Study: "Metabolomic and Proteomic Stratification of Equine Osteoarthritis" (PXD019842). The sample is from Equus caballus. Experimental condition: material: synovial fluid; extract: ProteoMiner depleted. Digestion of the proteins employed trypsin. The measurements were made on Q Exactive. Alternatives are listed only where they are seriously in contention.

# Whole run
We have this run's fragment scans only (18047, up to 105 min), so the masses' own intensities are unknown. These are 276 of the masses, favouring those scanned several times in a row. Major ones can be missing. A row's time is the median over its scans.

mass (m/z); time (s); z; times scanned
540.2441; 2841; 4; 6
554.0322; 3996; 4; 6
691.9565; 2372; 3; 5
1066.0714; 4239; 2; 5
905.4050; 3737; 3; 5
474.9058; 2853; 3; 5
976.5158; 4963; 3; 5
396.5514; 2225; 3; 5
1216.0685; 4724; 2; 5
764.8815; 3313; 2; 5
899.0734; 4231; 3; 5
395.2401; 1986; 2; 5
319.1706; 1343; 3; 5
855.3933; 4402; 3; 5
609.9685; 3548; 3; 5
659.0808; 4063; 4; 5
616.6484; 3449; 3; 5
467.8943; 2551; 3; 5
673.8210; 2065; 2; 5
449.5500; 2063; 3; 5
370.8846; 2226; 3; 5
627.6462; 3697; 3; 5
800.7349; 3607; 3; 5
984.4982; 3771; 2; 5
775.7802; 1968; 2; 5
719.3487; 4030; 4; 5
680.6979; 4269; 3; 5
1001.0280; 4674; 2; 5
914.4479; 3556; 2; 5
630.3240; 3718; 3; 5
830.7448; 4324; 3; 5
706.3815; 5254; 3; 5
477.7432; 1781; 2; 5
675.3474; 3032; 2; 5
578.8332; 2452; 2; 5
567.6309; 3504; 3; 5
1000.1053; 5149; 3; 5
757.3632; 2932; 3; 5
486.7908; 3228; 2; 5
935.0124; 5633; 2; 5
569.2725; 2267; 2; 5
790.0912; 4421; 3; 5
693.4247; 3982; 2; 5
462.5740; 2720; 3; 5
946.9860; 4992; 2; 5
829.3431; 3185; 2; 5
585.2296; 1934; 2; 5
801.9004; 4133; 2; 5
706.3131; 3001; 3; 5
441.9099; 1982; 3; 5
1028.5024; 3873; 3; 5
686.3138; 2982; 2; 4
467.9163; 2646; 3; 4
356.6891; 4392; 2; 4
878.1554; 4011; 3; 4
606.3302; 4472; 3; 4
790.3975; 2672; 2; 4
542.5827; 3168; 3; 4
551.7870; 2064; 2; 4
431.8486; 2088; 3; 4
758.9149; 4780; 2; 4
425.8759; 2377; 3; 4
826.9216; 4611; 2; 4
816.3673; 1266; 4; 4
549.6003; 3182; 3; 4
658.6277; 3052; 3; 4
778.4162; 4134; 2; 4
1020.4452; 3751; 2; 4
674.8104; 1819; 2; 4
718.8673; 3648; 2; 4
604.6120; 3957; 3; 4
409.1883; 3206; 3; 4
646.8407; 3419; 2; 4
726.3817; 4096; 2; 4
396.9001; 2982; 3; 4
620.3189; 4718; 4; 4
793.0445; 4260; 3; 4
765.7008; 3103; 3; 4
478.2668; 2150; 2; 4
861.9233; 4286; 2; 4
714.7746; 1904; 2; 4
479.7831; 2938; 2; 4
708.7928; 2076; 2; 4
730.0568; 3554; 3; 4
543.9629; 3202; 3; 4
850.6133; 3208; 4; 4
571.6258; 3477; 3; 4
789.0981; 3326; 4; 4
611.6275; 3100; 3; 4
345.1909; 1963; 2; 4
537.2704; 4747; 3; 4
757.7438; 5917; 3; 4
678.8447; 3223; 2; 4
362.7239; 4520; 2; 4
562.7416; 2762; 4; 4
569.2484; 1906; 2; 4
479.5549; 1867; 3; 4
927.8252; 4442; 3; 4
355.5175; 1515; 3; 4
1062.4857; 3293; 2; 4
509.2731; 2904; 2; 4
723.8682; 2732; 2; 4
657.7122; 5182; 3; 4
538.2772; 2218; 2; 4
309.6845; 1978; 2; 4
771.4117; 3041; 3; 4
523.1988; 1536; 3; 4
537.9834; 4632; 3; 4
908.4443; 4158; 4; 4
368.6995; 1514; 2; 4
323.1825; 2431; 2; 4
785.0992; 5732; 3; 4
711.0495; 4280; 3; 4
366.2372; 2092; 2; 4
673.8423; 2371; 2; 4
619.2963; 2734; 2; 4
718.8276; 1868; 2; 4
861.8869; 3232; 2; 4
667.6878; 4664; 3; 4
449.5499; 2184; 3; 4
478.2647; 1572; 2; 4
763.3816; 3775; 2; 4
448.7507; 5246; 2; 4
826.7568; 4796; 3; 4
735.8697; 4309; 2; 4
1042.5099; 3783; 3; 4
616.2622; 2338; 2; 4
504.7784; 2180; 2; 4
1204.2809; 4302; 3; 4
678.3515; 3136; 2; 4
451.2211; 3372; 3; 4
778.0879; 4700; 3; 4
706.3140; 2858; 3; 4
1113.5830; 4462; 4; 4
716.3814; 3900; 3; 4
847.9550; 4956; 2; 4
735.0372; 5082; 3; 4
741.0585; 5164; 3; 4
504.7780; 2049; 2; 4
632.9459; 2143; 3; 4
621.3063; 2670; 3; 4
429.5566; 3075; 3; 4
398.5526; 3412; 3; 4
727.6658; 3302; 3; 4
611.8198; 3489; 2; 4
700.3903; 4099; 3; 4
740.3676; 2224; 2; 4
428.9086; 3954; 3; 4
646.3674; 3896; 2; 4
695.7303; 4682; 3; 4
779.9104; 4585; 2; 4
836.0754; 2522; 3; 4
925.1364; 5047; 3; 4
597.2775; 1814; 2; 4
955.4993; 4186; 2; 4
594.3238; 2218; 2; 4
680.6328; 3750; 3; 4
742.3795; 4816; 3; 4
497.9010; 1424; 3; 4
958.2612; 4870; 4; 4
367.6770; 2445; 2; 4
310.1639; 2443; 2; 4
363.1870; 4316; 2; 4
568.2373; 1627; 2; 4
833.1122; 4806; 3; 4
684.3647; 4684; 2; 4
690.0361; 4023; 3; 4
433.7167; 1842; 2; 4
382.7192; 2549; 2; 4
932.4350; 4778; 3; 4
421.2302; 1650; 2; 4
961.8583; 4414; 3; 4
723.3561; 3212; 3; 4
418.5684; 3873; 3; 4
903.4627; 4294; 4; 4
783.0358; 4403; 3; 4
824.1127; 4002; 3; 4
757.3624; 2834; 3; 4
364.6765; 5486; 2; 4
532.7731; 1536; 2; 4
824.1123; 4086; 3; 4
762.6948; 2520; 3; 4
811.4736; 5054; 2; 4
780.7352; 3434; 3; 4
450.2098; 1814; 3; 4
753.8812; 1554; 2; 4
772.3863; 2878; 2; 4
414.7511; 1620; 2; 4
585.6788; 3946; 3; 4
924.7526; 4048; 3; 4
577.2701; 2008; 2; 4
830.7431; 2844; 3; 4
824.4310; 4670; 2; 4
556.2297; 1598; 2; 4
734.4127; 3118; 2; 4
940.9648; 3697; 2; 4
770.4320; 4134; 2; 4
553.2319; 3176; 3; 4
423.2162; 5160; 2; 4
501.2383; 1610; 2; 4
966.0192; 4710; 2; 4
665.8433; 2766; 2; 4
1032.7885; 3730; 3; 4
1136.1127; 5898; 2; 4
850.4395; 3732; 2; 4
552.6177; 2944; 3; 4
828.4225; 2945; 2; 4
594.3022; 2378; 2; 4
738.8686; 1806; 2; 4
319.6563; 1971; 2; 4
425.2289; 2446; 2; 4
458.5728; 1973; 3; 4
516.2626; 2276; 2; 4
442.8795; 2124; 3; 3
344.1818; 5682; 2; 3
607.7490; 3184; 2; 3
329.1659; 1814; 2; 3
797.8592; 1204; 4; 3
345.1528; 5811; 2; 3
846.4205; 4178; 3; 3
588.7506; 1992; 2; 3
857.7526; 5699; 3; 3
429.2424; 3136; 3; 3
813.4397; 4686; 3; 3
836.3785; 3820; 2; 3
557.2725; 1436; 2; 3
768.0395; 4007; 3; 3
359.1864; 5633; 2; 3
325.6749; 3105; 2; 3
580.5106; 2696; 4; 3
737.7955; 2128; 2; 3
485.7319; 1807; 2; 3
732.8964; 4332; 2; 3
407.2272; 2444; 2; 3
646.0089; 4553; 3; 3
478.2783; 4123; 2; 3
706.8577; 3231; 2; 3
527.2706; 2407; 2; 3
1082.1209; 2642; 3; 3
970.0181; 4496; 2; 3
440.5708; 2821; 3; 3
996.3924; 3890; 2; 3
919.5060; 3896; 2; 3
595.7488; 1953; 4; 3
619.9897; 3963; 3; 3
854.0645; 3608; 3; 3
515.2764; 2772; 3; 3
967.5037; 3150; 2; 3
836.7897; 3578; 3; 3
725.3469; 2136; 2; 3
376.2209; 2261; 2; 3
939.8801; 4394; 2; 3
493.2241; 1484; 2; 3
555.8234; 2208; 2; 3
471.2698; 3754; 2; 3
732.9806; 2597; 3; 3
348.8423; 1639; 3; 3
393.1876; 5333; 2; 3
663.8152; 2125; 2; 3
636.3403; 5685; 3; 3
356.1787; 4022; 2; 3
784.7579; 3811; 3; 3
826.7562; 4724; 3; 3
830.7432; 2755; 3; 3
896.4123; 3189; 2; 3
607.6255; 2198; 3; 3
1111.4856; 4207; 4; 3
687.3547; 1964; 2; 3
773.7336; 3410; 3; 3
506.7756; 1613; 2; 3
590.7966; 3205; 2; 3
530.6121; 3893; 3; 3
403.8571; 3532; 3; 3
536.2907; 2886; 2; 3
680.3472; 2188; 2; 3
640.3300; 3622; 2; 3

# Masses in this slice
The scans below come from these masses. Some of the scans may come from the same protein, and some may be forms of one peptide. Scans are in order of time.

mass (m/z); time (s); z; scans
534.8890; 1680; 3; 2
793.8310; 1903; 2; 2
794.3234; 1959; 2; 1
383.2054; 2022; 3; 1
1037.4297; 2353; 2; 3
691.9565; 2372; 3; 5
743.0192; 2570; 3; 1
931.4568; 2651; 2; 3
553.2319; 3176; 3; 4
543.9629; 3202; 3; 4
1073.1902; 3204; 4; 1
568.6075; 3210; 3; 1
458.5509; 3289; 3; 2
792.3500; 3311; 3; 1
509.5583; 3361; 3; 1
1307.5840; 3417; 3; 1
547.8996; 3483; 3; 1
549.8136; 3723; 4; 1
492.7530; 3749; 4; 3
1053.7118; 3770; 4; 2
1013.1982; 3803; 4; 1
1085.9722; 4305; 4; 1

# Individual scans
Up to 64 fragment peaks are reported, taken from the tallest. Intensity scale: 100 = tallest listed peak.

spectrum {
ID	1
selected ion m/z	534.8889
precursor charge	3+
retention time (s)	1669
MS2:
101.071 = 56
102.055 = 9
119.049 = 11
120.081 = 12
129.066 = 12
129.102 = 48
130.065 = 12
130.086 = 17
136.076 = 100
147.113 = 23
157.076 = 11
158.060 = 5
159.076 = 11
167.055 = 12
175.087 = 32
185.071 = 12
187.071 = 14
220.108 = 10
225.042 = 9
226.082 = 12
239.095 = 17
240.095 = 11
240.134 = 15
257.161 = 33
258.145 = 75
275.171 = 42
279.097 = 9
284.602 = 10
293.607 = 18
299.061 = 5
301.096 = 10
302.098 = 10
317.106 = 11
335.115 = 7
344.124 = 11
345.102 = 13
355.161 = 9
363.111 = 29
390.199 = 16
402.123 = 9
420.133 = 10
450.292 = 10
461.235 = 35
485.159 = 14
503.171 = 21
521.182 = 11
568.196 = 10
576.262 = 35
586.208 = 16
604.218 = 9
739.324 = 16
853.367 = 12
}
Matched peaks: 136.08: imm Y | 258.15: y2-NH3 | 101.07: imm Q | 129.10: y1-H2O | 275.17: y2 | 576.26: y5 | 461.24: y4 | 257.16: y2-H2O | 175.09: a1 | 363.11: b2 | 147.11: y1 | 503.17: b4-H2O | 130.09: y1-NH3 | 390.20: y3 | 739.32: y6 | 187.07: int. DA | 345.10: b2-H2O | 853.37: y7 | 159.08: int. GT | 521.18: b4 | 302.10: int. DAD | 420.13: b3 | 604.22: b5-H2O | 279.10: int. YD | 402.12: b3-H2O | 335.12: a2
Likeliest peptide: W[+15.9949]C[+57.0215]GTTQNYDADQK
Confidence: 90%
Protein: Fibronectin (FN1, Q28377)

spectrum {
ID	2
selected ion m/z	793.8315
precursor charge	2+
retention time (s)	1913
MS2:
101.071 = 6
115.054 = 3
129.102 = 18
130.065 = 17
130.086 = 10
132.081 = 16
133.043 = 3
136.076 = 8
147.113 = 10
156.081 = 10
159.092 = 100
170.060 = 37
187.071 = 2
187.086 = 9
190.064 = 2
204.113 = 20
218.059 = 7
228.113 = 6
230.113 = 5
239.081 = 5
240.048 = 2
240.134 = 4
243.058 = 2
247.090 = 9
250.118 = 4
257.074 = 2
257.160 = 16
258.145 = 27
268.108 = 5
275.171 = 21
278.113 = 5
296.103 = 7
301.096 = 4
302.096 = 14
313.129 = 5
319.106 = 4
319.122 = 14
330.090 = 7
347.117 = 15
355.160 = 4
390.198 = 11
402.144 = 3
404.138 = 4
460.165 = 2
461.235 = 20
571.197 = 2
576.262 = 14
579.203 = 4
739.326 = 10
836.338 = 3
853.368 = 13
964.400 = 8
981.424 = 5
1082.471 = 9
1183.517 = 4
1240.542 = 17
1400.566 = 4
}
Against scan 1, this peptide measures about 16.00 Da lighter. Recurring here: that scan's y1, y2, y3, y4, y5, y6 and y7. Moved by the same mass: scan 1's b2 to 347.12, b3 to 404.14.
Matched peaks: 159.09: imm W | 258.15: y2-NH3 | 275.17: y2 | 461.24: y4 | 129.10: y1-H2O | 1240.54: y11 | 257.16: y2-H2O | 347.12: b2 | 576.26: y5 | 319.12: a2 | 302.10: int. DAD | 853.37: y7 | 390.20: y3 | 739.33: y6 | 130.09: y1-NH3 | 147.11: y1 | 1082.47: y9 | 136.08: imm Y | 964.40: y8-NH3 | 218.06: int. C[+57.0215]G | 101.07: imm Q | 230.11: int. TQ | 278.11: int. NY | 981.42: y8 | 1183.52: y10 | 1400.57: y12 | 319.11: int. C[+57.0215]GT | 301.10: int. C[+57.0215]GT-H2O | 404.14: b3 | 250.12: int. NY-CO | 836.34: y7-NH3 | 133.04: imm C(cam) | 187.07: int. DA | 190.06: int. C[+57.0215]G-CO
Likeliest peptide: WC[+57.0215]GTTQNYDADQK
Confidence: 99%
Protein: Fibronectin (FN1, Q28377)

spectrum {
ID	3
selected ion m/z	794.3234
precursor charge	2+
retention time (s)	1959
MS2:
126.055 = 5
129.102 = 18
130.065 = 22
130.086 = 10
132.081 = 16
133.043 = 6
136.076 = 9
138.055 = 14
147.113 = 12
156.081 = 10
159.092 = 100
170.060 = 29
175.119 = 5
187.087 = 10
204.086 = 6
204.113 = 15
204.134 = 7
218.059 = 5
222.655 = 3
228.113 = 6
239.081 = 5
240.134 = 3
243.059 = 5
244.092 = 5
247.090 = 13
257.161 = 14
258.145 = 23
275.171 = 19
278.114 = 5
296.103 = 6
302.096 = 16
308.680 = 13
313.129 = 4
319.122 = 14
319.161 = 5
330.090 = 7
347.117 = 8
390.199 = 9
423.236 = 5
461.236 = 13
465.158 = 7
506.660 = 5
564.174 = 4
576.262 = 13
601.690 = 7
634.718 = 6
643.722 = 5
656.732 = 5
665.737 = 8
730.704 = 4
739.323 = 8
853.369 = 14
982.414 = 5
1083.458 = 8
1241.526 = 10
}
Against scan 2, the neutral mass is about 0.98 Da heavier. Recurring here: that scan's b2, y1, y2, y3, y4, y5, y6 and y7. Shifted by that mass: that scan's y8 to 982.41, y9 to 1083.46, y11 to 1241.53.
Matched peaks: 159.09: imm W | 258.15: y2-NH3 | 275.17: y2 | 129.10: y1-H2O | 302.10: int. DAD | 853.37: y7 | 257.16: y2-H2O | 319.12: a2 | 576.26: y5 | 461.24: y4 | 147.11: y1 | 130.09: y1-NH3 | 1241.53: y11 | 390.20: y3 | 136.08: imm Y | 739.32: y6 | 347.12: b2 | 1083.46: y9 | 465.16: int. YDAD | 133.04: imm C(cam) | 244.09: int. Q[+0.9840]N | 982.41: y8 | 278.11: int. NY | 218.06: int. C[+57.0215]G
Likeliest peptide: WC[+57.0215]GTTQ[+0.9840]NYDADQK
Confidence: 95%
Alternative assignments: WC[+57.0215]GTTQN[+0.9840]YDADQK 5%
Too few site-determining ions to place the modification firmly.
Protein: Fibronectin (FN1, Q28377)

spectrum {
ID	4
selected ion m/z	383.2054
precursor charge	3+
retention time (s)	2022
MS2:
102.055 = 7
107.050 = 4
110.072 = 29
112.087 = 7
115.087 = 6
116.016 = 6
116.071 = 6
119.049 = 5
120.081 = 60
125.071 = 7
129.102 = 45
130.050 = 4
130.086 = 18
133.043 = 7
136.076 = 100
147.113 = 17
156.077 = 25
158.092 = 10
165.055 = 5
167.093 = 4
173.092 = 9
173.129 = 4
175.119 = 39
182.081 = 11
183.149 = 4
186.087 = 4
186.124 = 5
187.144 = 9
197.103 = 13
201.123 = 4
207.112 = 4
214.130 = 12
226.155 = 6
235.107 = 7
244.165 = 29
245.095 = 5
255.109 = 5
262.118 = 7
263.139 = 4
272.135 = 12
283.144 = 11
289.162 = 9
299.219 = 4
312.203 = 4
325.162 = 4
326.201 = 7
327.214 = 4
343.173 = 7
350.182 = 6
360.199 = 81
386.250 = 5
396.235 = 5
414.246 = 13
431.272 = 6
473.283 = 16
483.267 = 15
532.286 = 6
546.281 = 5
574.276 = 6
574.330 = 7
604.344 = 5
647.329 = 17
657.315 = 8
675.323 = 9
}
Matched peaks: 360.20: y3 | 175.12: y1 | 647.33: a6 | 473.28: y4 | 414.25: b4 | 197.10: b2-NH3 | 214.13: b2 | 272.14: y2-NH3 | 158.09: y1-NH3 | 675.32: b6 | 289.16: y2 | 657.32: b6-H2O | 112.09: imm R-NH3 | 133.04: imm C(cam) | 343.17: y3-NH3 | 574.33: y5 | 574.28: b5 | 546.28: a5 | 396.24: b4-H2O | 386.25: a4 | 299.22: a3 | 327.21: b3
Likeliest peptide: GRISC[+57.0215]TIANR
Confidence: 99%
Protein: Fibronectin (FN1, Q28377)

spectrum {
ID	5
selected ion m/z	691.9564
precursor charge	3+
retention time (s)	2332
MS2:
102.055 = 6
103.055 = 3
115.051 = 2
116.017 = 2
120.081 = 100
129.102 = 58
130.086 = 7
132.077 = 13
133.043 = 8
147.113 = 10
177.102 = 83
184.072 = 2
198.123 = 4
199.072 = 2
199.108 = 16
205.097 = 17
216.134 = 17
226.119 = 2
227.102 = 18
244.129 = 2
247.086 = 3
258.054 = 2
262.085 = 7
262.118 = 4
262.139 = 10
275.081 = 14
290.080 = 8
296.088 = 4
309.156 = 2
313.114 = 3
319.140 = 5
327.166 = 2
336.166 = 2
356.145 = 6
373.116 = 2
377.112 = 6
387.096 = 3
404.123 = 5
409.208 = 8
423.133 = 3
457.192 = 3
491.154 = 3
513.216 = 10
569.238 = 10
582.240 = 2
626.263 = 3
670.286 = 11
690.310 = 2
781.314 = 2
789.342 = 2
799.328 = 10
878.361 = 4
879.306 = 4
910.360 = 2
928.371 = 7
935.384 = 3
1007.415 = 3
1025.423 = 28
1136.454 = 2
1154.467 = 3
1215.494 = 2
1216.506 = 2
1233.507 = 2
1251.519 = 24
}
Matched peaks: 120.08: imm F | 177.10: a2 | 129.10: y1-H2O | 1025.42: y8 | 1251.52: y10 | 227.10: int. PE | 205.10: b2 | 216.13: int. SK | 199.11: int. PE-CO | 275.08: int. NC[+57.0215] | 670.29: y5 | 799.33: y6 | 569.24: y4 | 513.22: y8++ | 262.14: y2 | 147.11: y1 | 133.04: imm C(cam) | 290.08: int. C[+57.0215]E | 409.21: y3 | 928.37: y7 | 130.09: y1-NH3 | 262.09: int. TC[+57.0215] | 356.15: int. EPE | 102.06: imm E | 377.11: int. C[+57.0215]ES | 404.12: int. NC[+57.0215]E | 319.14: b3 | 198.12: int. SK-H2O | 262.12: int. FN | 878.36: y14++ | 626.26: y10++ | 457.19: int. PEET | 423.13: int. C[+57.0215]FD | 247.09: int. NC[+57.0215]-CO | 935.38: y15++ | 1007.42: y8-H2O | 1154.47: y9 | 491.15: int. NC[+57.0215]ES | 1136.45: y9-H2O | 1233.51: y10-H2O | 690.31: y11++ | 781.31: y6-H2O | 582.24: int. PEPEE | 910.36: y7-H2O | 244.13: y2-H2O | 789.34: y13-H2O++
Likeliest peptide: GFNC[+57.0215]ESKPEPEETC[+57.0215]FDK
Confidence: 99%
Protein: Fibronectin (FN1, Q28377)

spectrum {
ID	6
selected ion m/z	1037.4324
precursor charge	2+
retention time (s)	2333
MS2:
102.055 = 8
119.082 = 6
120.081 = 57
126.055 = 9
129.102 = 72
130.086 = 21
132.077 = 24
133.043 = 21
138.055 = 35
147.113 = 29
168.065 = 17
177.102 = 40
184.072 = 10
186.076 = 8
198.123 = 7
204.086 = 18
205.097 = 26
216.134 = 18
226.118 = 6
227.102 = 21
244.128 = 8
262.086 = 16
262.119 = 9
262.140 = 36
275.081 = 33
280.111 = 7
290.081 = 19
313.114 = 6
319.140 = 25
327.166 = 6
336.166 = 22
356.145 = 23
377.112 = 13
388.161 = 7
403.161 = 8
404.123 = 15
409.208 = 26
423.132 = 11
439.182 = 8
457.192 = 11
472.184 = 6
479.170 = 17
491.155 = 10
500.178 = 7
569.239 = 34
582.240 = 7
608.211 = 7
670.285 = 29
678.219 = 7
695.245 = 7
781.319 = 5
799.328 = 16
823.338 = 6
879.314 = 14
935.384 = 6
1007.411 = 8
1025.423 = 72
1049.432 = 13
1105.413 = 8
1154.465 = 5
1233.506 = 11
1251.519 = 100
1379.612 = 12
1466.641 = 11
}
Same neutral mass as scan 5, in a different charge state and at about the same time. Shared peaks include that scan's y3, y4, y5, y6, y8, y9, y10 and y15++.
Matched peaks: 1251.52: y10 | 1025.42: y8 | 129.10: y1-H2O | 120.08: imm F | 177.10: a2 | 262.14: y2 | 569.24: y4 | 275.08: int. NC[+57.0215] | 147.11: y1 | 670.29: y5 | 409.21: y3 | 205.10: b2 | 319.14: b3 | 356.15: int. EPE | 133.04: imm C(cam) | 130.09: y1-NH3 | 227.10: int. PE | 290.08: int. C[+57.0215]E | 216.13: int. SK | 479.17: b4 | 262.09: int. TC[+57.0215] | 799.33: y6 | 404.12: int. NC[+57.0215]E | 377.11: int. C[+57.0215]ES | 1049.43: b9 | 1379.61: y11 | 1233.51: y10-H2O | 457.19: int. PEET | 1466.64: y12 | 423.13: int. C[+57.0215]FD | 491.16: int. NC[+57.0215]ES | 262.12: int. FN | 102.06: imm E | 244.13: y2-H2O | 1007.41: y8-H2O | 198.12: int. SK-H2O | 608.21: b5 | 678.22: b6-NH3 | 582.24: int. PEPEE | 695.25: b6 | 823.34: b7 | 935.38: y15++ | 781.32: y6-H2O | 1154.47: y9
Likeliest peptide: GFNC[+57.0215]ESKPEPEETC[+57.0215]FDK
Confidence: 99%
Protein: Fibronectin (FN1, Q28377)

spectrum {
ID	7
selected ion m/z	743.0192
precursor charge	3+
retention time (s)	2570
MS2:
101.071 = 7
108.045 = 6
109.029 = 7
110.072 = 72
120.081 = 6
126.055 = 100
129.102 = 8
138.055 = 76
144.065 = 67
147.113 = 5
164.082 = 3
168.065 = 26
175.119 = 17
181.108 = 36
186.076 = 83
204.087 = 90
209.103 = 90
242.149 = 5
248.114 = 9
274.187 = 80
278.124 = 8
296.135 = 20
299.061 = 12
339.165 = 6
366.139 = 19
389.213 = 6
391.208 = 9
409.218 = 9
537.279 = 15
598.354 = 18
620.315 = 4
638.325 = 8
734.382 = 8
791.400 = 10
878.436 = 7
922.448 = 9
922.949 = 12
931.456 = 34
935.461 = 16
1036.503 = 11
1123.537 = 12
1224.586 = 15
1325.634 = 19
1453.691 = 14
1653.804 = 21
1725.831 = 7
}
Matched peaks: 204.09: HexNAc | 209.10: b2 | 186.08: HexNAc-H2O | 274.19: y2 | 138.06: HexNAc fragment | 110.07: imm H | 144.07: HexNAc fragment | 181.11: a2 | 931.46: Y0++ | 168.07: HexNAc-2H2O | 1653.80: y16 | 296.14: b3 | 1325.63: y13 | 366.14: HexHexNAc | 175.12: y1 | 935.46: y9 | 1224.59: y12 | 537.28: b5 | 1453.69: y14 | 1123.54: y11 | 1036.50: y10 | 791.40: y7 | 409.22: b4 | 391.21: b4-H2O | 638.33: b6 | 278.12: b3-H2O | 734.38: y6 | 878.44: y8 | 101.07: imm Q | 389.21: y3 | 120.08: imm F | 242.15: int. LQ | 620.32: b6-H2O
Likeliest peptide: HASLQTTSTGSGPFTDVR with O-linked sugar of composition HexNAc1Hex1 (+365.132 Da); the site is not settled
Confidence: 90%
Protein: Fibronectin (FN1, Q28377)

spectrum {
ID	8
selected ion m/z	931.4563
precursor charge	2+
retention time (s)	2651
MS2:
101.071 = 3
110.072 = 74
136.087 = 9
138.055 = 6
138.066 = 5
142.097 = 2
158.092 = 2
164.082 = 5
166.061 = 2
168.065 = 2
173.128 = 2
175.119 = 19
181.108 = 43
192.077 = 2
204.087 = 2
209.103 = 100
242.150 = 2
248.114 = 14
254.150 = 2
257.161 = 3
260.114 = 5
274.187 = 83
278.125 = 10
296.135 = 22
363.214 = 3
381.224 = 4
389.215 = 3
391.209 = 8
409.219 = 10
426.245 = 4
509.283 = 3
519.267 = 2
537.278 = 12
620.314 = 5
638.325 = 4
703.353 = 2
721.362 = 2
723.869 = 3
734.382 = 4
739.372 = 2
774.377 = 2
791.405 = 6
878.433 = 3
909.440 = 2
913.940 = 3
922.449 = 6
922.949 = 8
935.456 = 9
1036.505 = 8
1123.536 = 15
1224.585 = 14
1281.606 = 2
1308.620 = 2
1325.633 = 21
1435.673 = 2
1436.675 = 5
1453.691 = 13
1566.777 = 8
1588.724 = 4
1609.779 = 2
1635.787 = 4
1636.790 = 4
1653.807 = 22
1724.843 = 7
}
Matched peaks: 209.10: b2 | 274.19: y2 | 110.07: imm H | 181.11: a2 | 296.14: b3 | 1653.81: y16 | 1325.63: y13 | 175.12: y1 | 1123.54: y11 | 1224.59: y12 | 1453.69: y14 | 537.28: b5 | 409.22: b4 | 278.13: b3-H2O | 935.46: y9 | 922.95: p-NH3++ | 1566.78: y15 | 1036.51: y10 | 391.21: b4-H2O | 1724.84: y17 | 922.45: p-H2O++ | 791.41: y7 | 620.31: b6-H2O | 1436.68: y14-NH3 | 1636.79: y16-NH3 | 1588.72: b16 | 638.33: b6 | 1635.79: y16-H2O | 381.22: a4 | 734.38: y6 | 101.07: imm Q | 878.43: y8 | 509.28: a5 | 257.16: y2-NH3 | 389.22: y3 | 519.27: b5-H2O | 909.44: b9-H2O | 721.36: b7-H2O | 158.09: y1-NH3 | 774.38: y7-NH3 | 739.37: b7 | 242.15: int. LQ | 1435.67: y14-H2O
Likeliest peptide: HASLQTTSTGSGPFTDVR
Confidence: 99%
Protein: Fibronectin (FN1, Q28377)

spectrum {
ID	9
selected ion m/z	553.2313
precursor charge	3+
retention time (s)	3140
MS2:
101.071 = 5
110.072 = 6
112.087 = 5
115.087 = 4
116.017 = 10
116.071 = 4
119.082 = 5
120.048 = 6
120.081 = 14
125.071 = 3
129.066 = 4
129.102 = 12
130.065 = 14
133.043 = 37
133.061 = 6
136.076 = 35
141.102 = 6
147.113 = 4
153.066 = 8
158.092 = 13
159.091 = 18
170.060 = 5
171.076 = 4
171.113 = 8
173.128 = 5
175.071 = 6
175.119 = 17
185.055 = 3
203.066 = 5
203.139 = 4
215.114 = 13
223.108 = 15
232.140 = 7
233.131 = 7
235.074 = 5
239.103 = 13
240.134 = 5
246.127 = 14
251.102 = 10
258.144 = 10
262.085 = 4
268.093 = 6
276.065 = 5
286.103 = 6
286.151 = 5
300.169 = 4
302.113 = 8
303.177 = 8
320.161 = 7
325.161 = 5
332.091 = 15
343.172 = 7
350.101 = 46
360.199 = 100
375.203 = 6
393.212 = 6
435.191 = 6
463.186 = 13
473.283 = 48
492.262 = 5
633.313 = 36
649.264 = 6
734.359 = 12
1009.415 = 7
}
Matched peaks: 360.20: y4 | 473.28: y5 | 350.10: b3 | 133.04: imm C(cam) | 633.31: y6 | 159.09: imm W | 175.12: y1 | 332.09: b3-H2O | 158.09: y1-NH3 | 215.11: y2-NH3 | 463.19: b4 | 734.36: y7 | 171.11: int. IG | 302.11: int. WD | 303.18: y3 | 343.17: y4-NH3 | 232.14: y2 | 1009.42: y9 | 175.07: a2 | 286.10: b3-CH4SO | 435.19: a4 | 649.26: b5 | 276.07: int. DC[+57.0215] | 112.09: imm R-NH3 | 286.15: y3-NH3 | 235.07: int. SM[+15.9949] | 203.07: b2 | 101.07: int. GA-CO | 300.17: int. IW | 129.07: int. GA | 262.09: int. C[+57.0215]T | 185.06: b2-H2O
Likeliest peptide: DSM[+15.9949]IWDC[+57.0215]TC[+57.0215]IGAGR
Confidence: 99%
Protein: Fibronectin (FN1, Q28377)

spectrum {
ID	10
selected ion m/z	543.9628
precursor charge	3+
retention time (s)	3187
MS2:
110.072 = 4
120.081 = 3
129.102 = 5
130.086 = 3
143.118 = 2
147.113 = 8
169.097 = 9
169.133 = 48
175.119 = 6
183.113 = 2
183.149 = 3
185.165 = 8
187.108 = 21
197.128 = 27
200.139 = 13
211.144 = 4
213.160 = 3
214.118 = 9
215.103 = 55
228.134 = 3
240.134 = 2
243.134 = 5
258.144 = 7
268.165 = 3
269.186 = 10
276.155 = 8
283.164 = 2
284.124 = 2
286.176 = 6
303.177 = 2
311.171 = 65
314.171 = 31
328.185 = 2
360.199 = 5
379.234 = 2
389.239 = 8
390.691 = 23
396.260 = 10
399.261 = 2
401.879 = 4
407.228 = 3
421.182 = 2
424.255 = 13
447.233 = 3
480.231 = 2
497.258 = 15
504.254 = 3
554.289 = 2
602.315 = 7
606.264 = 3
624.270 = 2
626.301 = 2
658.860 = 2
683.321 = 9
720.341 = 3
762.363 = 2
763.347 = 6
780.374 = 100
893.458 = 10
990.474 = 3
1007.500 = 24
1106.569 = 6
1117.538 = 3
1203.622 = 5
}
Matched peaks: 780.37: y7 | 311.17: int. PVN | 215.10: b2 | 169.13: int. PV-CO | 314.17: b3 | 197.13: int. PV | 1007.50: y9 | 390.69: y7++ | 187.11: a2 | 497.26: y4 | 424.26: int. LPVN | 200.14: int. NL-CO | 893.46: y8 | 683.32: y6 | 214.12: int. VN | 185.17: int. VL-CO | 602.32: y11++ | 175.12: y1 | 1106.57: y10 | 286.18: a3 | 763.35: y7-NH3 | 360.20: y3 | 1203.62: y11 | 110.07: imm H | 211.14: int. LP | 228.13: int. NL | 213.16: int. VL | 606.26: int. PGEHGQ | 268.17: int. LPG | 990.47: y9-NH3 | 183.15: int. LP-CO | 504.25: y9++ | 447.23: y8++ | 328.19: int. DVL | 284.12: int. PGE | 421.18: int. PGEH | 626.30: y5 | 762.36: y7-H2O | 658.86: y12++ | 303.18: y2 | 480.23: y4-NH3
Likeliest peptide: VDVLPVNLPGEHGQR
Confidence: 99%
Protein: Fibronectin (FN1, Q28377)

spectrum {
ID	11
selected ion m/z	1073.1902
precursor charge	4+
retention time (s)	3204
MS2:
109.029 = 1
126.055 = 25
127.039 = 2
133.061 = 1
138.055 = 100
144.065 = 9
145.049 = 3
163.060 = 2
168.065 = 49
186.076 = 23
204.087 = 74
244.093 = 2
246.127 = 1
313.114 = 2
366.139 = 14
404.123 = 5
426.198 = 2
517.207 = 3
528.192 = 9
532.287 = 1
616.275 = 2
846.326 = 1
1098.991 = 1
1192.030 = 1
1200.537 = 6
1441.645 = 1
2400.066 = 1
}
Matched peaks: 138.06: HexNAc fragment | 204.09: HexNAc | 168.07: HexNAc-2H2O | 186.08: HexNAc-H2O | 366.14: HexHexNAc | 528.19: Hex2HexNAc | 144.07: HexNAc fragment | 1200.54: Y1++ | 404.12: b3 | 517.21: b4 | 244.09: b2 | 616.28: b5 | 2400.07: Y1 | 1098.99: Y0++ | 532.29: y4 | 846.33: b7
Likeliest peptide: DQC[+57.0215]IVDDITYNVNDTFHK carrying about 2093 Da of N-glycan of unsettled composition
Confidence: 90%
Protein: Fibronectin (FN1, Q28377)

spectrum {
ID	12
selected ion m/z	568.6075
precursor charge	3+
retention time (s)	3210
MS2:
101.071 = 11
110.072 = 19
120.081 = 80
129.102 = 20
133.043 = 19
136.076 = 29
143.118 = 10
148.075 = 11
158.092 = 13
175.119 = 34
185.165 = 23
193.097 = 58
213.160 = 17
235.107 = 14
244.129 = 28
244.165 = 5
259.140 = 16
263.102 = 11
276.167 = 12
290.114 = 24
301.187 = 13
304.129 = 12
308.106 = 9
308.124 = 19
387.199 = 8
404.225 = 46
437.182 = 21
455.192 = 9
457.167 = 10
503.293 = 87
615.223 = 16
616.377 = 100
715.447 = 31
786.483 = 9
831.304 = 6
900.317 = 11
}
Matched peaks: 616.38: y5 | 503.29: y4 | 120.08: imm F | 193.10: a1 | 404.23: y3 | 175.12: y1 | 715.45: y6 | 136.08: imm Y | 290.11: b2-H2O | 185.17: int. VL-CO | 437.18: b3-H2O | 308.12: b2 | 133.04: imm C(cam) | 213.16: int. VL | 615.22: b4 | 259.14: y2-NH3 | 235.11: int. SF | 158.09: y1-NH3 | 276.17: y2 | 900.32: b7-H2O | 101.07: imm Q | 308.11: int. FC[+57.0215] | 455.19: b3 | 786.48: y7 | 387.20: y3-NH3 | 831.30: b6
Likeliest peptide: [+57.0215]-YSFC[+57.0215]TDSAVLVQTR
Confidence: 75%
Protein: Fibronectin (FN1, Q28377), if the peptide is right

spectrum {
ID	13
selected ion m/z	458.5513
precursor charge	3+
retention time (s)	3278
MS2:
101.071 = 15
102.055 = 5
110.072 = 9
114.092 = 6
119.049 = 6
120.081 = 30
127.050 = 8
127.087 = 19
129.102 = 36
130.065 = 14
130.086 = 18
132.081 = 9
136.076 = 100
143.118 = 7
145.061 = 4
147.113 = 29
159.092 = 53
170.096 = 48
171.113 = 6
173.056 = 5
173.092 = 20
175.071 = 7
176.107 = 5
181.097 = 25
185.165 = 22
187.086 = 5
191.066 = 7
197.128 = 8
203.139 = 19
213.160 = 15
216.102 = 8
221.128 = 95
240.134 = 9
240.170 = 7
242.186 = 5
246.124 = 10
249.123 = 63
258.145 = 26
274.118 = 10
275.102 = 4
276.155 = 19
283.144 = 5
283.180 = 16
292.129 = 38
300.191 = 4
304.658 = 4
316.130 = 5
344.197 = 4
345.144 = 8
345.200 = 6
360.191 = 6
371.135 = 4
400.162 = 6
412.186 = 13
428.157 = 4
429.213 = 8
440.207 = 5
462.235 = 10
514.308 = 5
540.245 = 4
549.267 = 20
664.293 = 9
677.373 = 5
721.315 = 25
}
Matched peaks: 136.08: imm Y | 221.13: a2 | 249.12: b2 | 159.09: imm W | 292.13: int. YQ | 129.10: y1-H2O | 120.08: imm F | 147.11: y1 | 258.15: y2-H2O | 721.32: y6 | 549.27: y4 | 276.16: y2 | 130.09: y1-NH3 | 101.07: imm Q | 412.19: b3 | 462.24: y3 | 246.12: int. SW-CO | 274.12: int. SW | 664.29: y5 | 143.12: int. IG-CO | 171.11: int. IG | 102.06: imm E | 173.06: int. GD | 316.13: int. WE | 145.06: int. GD-CO | 540.25: b4
Likeliest peptide: TFYQIGDSWEK
Confidence: 99%
Protein: Fibronectin (FN1, Q28377)

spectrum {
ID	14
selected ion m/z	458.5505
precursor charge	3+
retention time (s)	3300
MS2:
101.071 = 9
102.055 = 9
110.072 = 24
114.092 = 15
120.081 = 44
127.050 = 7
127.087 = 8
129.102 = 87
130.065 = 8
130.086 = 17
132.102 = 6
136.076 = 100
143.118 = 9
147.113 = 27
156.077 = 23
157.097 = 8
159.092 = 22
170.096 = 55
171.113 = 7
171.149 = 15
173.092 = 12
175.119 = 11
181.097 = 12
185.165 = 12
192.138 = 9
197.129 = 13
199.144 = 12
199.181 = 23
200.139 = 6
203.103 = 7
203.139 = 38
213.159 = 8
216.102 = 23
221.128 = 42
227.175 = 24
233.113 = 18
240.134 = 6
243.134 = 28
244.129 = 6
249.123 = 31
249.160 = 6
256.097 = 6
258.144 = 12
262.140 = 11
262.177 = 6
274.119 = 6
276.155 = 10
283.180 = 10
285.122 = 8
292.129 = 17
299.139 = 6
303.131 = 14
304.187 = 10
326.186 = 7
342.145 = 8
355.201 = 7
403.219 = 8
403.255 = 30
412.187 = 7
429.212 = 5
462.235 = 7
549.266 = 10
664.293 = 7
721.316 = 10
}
The same precursor as scan 13 and at about the same time. Shared peaks include scan 13's b2, b3, y1, y2, y3, y4, y5 and y6.
Matched peaks: 136.08: imm Y | 129.10: y1-H2O | 120.08: imm F | 221.13: a2 | 249.12: b2 | 147.11: y1 | 159.09: imm W | 130.09: y1-NH3 | 258.14: y2-H2O | 721.32: y6 | 276.16: y2 | 549.27: y4 | 102.06: imm E | 101.07: imm Q | 412.19: b3 | 462.24: y3 | 664.29: y5
Likeliest peptide: TFYQIGDSWEK
Confidence: 99%
Protein: Fibronectin (FN1, Q28377)

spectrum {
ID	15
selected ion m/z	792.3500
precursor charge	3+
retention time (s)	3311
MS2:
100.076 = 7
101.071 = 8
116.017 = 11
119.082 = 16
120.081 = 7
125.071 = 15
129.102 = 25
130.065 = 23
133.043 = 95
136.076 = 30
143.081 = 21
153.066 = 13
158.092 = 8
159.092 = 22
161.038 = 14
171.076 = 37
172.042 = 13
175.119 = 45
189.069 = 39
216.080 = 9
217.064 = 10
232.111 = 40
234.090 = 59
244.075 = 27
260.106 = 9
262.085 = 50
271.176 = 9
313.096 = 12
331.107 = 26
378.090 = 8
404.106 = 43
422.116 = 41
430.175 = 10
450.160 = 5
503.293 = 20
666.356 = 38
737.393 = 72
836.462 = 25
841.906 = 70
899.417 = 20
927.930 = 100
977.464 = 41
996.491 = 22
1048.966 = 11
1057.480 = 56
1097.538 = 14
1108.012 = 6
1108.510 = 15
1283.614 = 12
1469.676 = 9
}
Matched peaks: 927.93: y16++ | 133.04: a1 | 737.39: y6 | 841.91: y14++ | 234.09: a2 | 1057.48: y18++ | 262.09: b2 | 175.12: y1 | 404.11: b3-H2O | 977.46: y17++ | 422.12: b3 | 232.11: int. C[+57.0215]V-CO | 666.36: y5 | 136.08: imm Y | 244.08: b2-H2O | 836.46: y7 | 996.49: y8 | 159.09: imm W | 899.42: y15++ | 503.29: y4 | 1097.54: y9 | 1283.61: y10 | 1048.97: y18-NH3++ | 1469.68: y12 | 260.11: int. C[+57.0215]V | 271.18: y2-NH3 | 158.09: y1-NH3 | 101.07: imm Q | 1108.01: y19++
Likeliest peptide: C[+57.0215]TC[+57.0215]VGN[+0.9840]GRGEWTC[+57.0215]VAYSQLR
Confidence: 99%
Protein: Fibronectin (FN1, Q28377)

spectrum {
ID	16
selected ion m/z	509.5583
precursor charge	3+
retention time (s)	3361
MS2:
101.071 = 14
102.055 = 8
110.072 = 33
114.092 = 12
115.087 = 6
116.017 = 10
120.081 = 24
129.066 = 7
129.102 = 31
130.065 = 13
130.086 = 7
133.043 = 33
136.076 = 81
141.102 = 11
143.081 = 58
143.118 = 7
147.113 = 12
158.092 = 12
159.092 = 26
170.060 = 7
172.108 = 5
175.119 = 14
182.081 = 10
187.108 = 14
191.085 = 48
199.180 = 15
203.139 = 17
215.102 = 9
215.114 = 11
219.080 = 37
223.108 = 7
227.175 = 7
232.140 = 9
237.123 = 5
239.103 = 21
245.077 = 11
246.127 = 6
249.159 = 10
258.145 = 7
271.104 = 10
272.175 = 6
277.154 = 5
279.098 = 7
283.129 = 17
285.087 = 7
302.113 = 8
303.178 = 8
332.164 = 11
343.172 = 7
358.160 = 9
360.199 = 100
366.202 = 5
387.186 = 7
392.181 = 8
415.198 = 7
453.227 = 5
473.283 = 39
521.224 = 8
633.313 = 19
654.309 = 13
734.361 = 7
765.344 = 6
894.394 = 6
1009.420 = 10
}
Compared with scan 9, this peptide measures about 131.02 Da lighter. The peaks in common include that scan's y1, y2, y3, y4, y5, y6, y7 and y9. Shifted by that mass: that scan's b3 to 219.08 (b2 here), b4 to 332.16 (b3 here).
Matched peaks: 360.20: y4 | 191.09: a2 | 473.28: y5 | 219.08: b2 | 133.04: imm C(cam) | 159.09: imm W | 633.31: y6 | 175.12: y1 | 158.09: y1-NH3 | 215.11: y2-NH3 | 332.16: b3 | 1009.42: y9 | 232.14: y2 | 303.18: y3 | 734.36: y7 | 343.17: y4-NH3 | 415.20: int. IWD | 894.39: y8
Likeliest peptide: SMIWDC[+57.0215]TC[+57.0215]IGAGR
Confidence: 99%
Protein: Fibronectin (FN1, Q28377)

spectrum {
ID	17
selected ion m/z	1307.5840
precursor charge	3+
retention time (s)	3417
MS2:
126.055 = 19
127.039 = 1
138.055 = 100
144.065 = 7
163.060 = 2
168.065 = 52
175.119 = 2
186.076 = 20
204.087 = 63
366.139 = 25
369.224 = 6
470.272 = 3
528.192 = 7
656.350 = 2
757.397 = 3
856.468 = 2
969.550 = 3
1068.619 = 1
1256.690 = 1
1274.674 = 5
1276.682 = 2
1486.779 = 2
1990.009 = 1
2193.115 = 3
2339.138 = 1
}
Matched peaks: 138.06: HexNAc fragment | 204.09: HexNAc | 168.07: HexNAc-2H2O | 366.14: HexHexNAc | 186.08: HexNAc-H2O | 144.07: HexNAc fragment | 528.19: Hex2HexNAc | 369.22: y3 | 757.40: y6 | 969.55: y8 | 2193.12: Y1 | 470.27: y4 | 856.47: y7 | 656.35: y5 | 1486.78: y13 | 175.12: y1 | 1990.01: Y0 | 1256.69: y11 | 1068.62: y9
Likeliest peptide: FIN[+1930.6923]ETESTVIVTWTPPR
Confidence: 90%
Protein: Fibronectin (FN1, Q28377)

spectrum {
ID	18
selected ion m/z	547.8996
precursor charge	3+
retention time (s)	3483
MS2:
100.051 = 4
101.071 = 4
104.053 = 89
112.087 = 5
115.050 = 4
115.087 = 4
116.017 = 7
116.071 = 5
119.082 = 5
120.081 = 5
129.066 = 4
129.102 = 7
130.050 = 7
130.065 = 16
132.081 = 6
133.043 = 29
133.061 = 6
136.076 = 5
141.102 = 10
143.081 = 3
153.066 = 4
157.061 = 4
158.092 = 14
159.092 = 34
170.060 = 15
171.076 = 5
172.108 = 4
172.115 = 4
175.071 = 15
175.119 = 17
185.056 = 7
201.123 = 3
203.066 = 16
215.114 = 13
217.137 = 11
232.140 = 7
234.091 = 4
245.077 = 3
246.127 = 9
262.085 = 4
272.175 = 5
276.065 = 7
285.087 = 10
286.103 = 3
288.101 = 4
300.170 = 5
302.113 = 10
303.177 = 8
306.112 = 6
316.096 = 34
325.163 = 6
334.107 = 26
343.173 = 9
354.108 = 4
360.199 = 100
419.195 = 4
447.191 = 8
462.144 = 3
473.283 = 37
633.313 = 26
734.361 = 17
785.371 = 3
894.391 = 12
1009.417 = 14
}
Against scan 9, the neutral mass is about 16.00 Da lighter. Shared peaks include scan 9's y1, y2, y3, y4, y5, y6, y7 and y9. Moved by the same mass: that scan's b3 to 334.11, b4 to 447.19.
Matched peaks: 360.20: y4 | 104.05: imm M | 473.28: y5 | 316.10: b3-H2O | 159.09: imm W | 133.04: imm C(cam) | 334.11: b3 | 633.31: y6 | 175.12: y1 | 734.36: y7 | 203.07: b2 | 175.07: a2 | 1009.42: y9 | 158.09: y1-NH3 | 215.11: y2-NH3 | 894.39: y8 | 302.11: int. WD | 343.17: y4-NH3 | 447.19: b4 | 303.18: y3 | 232.14: y2 | 185.06: b2-H2O | 276.07: int. DC[+57.0215] | 306.11: a3 | 112.09: imm R-NH3 | 300.17: int. IW | 272.18: int. IW-CO | 262.09: int. C[+57.0215]T | 234.09: int. C[+57.0215]T-CO | 129.07: int. GA | 101.07: int. GA-CO | 419.20: a4 | 462.14: int. WDC[+57.0215]
Likeliest peptide: DSMIWDC[+57.0215]TC[+57.0215]IGAGR
Confidence: 99%
Protein: Fibronectin (FN1, Q28377)

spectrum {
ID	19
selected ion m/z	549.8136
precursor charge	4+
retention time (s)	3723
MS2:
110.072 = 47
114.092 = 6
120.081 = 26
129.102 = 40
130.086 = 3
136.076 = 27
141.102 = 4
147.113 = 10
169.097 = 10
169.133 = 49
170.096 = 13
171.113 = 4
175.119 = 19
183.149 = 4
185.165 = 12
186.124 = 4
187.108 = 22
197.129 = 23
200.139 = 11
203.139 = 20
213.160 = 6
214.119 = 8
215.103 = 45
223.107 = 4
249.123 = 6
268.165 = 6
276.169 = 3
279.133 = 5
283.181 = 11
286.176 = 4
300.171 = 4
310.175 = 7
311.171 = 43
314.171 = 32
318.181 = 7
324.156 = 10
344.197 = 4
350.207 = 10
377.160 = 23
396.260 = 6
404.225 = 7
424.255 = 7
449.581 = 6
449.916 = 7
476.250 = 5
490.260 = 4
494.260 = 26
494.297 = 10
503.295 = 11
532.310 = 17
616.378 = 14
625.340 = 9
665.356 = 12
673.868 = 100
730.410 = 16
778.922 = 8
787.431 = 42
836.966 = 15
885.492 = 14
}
Compared with scan 10, this peptide measures about 566.36 Da heavier. Shared peaks include that scan's b2, b3 and y1. Moved by the same mass, divided by the ion's charge: scan 10's y7++ to 673.87 (y12++ here), y8++ to 730.41 (y13++ here), y9++ to 787.43 (y14++ here), y11++ to 885.49 (y16++ here).
Matched peaks: 673.87: y12++ | 169.13: int. PV-CO | 110.07: imm H | 215.10: b2 | 311.17: int. PVN | 787.43: y14++ | 314.17: b3 | 197.13: int. PV | 187.11: a2 | 175.12: y1 | 532.31: y9++ | 730.41: y13++ | 836.97: y15++ | 885.49: y16++ | 185.17: int. VL-CO | 665.36: y12-NH3++ | 625.34: y11++ | 214.12: int. VN | 778.92: y14-NH3++ | 449.92: y12+++ 13C | 424.26: int. LPVN | 449.58: y12+++ | 213.16: int. VL | 268.17: int. LPG | 186.12: int. VN-CO | 286.18: a3
Likeliest peptide: VDVLPVNLPGEHGQRLPISR
Confidence: 99%
Protein: Fibronectin (FN1, Q28377)

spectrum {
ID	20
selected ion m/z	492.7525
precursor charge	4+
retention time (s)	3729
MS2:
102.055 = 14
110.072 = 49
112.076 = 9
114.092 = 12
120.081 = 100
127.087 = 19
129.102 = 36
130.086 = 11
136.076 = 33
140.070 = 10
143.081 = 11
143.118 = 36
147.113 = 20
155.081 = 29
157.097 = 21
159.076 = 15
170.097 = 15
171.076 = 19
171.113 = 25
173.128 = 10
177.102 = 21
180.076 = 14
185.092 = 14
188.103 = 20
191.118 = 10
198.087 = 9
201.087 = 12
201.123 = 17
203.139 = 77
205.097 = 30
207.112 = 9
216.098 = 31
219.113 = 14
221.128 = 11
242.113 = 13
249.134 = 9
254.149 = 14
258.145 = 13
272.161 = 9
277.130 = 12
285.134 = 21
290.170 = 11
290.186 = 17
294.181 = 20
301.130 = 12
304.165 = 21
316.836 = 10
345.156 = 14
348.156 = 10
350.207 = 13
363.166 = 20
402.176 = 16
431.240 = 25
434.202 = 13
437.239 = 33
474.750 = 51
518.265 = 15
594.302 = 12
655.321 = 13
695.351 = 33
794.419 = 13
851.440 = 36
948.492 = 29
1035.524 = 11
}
Matched peaks: 120.08: imm F | 474.75: y8++ | 110.07: imm H | 143.12: int. GL-CO | 851.44: y7 | 129.10: y1-H2O | 695.35: y5 | 136.08: imm Y | 216.10: b2 | 155.08: int. PG | 948.49: y8 | 171.11: int. GL | 431.24: y3 | 157.10: int. GV | 285.13: int. HF | 294.18: y2 | 188.10: a2 | 363.17: b3 | 147.11: y1 | 127.09: int. PG-CO | 201.12: int. VT | 402.18: int. TYH | 159.08: int. TG | 518.27: y9++ | 219.11: int. FA | 185.09: int. SP | 345.16: b3-H2O | 102.06: imm E | 254.15: int. PGV | 258.15: int. VTG | 655.32: int. PGVTYH | 794.42: y6 | 434.20: b4 | 242.11: int. SPG | 201.09: int. AE | 594.30: y4 | 301.13: int. YH | 130.09: y1-NH3 | 1035.52: y9 | 348.16: int. FAE | 316.84: y8+++ | 173.13: int. VT-CO | 191.12: int. FA-CO | 272.16: int. TGL | 198.09: b2-H2O
Likeliest peptide: NTFAEVTGLSPGVTYHFK
Confidence: 99%
Protein: Fibronectin (FN1, Q28377)

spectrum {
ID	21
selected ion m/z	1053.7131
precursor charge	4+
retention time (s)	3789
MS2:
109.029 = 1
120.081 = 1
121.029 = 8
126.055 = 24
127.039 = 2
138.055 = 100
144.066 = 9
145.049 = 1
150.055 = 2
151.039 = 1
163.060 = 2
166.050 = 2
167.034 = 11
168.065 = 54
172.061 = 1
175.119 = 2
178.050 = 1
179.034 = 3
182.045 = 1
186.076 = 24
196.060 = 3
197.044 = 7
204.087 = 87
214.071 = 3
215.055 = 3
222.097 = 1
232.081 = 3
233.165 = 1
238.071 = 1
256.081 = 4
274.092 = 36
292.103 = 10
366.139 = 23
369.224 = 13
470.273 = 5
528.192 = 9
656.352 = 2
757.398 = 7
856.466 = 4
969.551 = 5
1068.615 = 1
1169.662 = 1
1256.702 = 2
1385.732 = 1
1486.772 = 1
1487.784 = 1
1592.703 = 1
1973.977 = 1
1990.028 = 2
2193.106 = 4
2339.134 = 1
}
Matched peaks: 138.06: HexNAc fragment | 204.09: HexNAc | 168.07: HexNAc-2H2O | 274.09: NeuAc-H2O | 186.08: HexNAc-H2O | 366.14: HexHexNAc | 369.22: y3 | 292.10: NeuAc | 144.07: HexNAc fragment | 528.19: Hex2HexNAc | 757.40: y6 | 470.27: y4 | 969.55: y8 | 2193.11: Y1 | 856.47: y7 | 1256.70: y11 | 656.35: y5 | 175.12: y1 | 1990.03: Y0 | 1169.66: y10 | 1487.78: y13 13C | 233.17: a2 | 120.08: imm F | 1486.77: y13 | 1068.62: y9 | 1385.73: y12
Likeliest peptide: FIN[+2221.7878]ETESTVIVTWTPPR
Confidence: 90%
Protein: Fibronectin (FN1, Q28377)

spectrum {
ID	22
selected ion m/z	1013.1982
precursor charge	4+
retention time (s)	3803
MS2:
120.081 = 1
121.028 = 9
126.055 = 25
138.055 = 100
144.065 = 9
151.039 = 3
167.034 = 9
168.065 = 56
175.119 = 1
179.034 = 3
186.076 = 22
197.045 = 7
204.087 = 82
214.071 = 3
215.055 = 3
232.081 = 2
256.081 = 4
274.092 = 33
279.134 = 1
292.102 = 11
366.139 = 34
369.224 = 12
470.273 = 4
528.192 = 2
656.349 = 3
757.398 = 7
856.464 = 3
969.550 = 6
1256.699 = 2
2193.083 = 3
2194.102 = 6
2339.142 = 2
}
Matched peaks: none
Likeliest peptide: unassigned

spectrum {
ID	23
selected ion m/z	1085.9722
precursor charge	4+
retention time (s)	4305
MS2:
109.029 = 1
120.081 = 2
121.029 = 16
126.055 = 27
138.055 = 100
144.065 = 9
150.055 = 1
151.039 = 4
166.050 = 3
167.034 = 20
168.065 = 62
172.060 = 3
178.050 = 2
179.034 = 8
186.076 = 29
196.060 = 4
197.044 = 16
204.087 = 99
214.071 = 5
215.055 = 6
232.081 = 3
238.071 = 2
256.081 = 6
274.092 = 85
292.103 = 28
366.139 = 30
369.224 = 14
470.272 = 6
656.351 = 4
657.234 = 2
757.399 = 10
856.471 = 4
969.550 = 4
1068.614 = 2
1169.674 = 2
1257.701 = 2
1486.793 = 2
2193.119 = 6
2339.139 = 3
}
Matched peaks: none
Likeliest peptide: unidentified

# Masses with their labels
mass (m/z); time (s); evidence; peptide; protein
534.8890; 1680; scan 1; W[+15.9949]C[+57.0215]GTTQNYDADQK; FN1
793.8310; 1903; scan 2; WC[+57.0215]GTTQNYDADQK; FN1
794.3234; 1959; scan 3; WC[+57.0215]GTTQ[+0.9840]NYDADQK (site uncertain); FN1
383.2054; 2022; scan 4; GRISC[+57.0215]TIANR; FN1
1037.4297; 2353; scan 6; GFNC[+57.0215]ESKPEPEETC[+57.0215]FDK; FN1
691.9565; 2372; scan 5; GFNC[+57.0215]ESKPEPEETC[+57.0215]FDK; FN1
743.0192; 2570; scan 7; HASLQTTSTGSGPFTDVR with O-linked sugar of composition HexNAc1Hex1 (+365.132 Da); the site is not settled; FN1
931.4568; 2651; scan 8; HASLQTTSTGSGPFTDVR; FN1
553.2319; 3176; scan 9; DSM[+15.9949]IWDC[+57.0215]TC[+57.0215]IGAGR; FN1
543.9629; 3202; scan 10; VDVLPVNLPGEHGQR; FN1
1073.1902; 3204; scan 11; DQC[+57.0215]IVDDITYNVNDTFHK, glycosylated (about 2093 Da of glycan, composition uncertain); FN1
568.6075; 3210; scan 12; [+57.0215]-YSFC[+57.0215]TDSAVLVQTR (uncertain); FN1, if the peptide is right
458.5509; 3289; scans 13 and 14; TFYQIGDSWEK; FN1
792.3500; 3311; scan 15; C[+57.0215]TC[+57.0215]VGN[+0.9840]GRGEWTC[+57.0215]VAYSQLR; FN1
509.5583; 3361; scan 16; SMIWDC[+57.0215]TC[+57.0215]IGAGR; FN1
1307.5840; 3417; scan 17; FIN[+1930.6923]ETESTVIVTWTPPR; FN1
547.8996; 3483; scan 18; DSMIWDC[+57.0215]TC[+57.0215]IGAGR; FN1
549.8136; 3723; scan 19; VDVLPVNLPGEHGQRLPISR; FN1
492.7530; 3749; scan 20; NTFAEVTGLSPGVTYHFK; FN1
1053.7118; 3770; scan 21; FIN[+2221.7878]ETESTVIVTWTPPR; FN1
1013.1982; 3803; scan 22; not assigned; -
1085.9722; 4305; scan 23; not assigned; -

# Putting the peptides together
- Scans 1, 2, 3, 4, 5, 6, 7, 8, 9, 10, 11, 13, 14, 15, 16, 17, 18, 19, 20 and 21: 13 peptides of Fibronectin (FN1, Q28377). These scans cover residues 84-100, 117-140, 273-290, 445-457, 496-533, 568-578, 939-976 and 1005-1021 of its 2477 residues. Scan 12 may belong here too.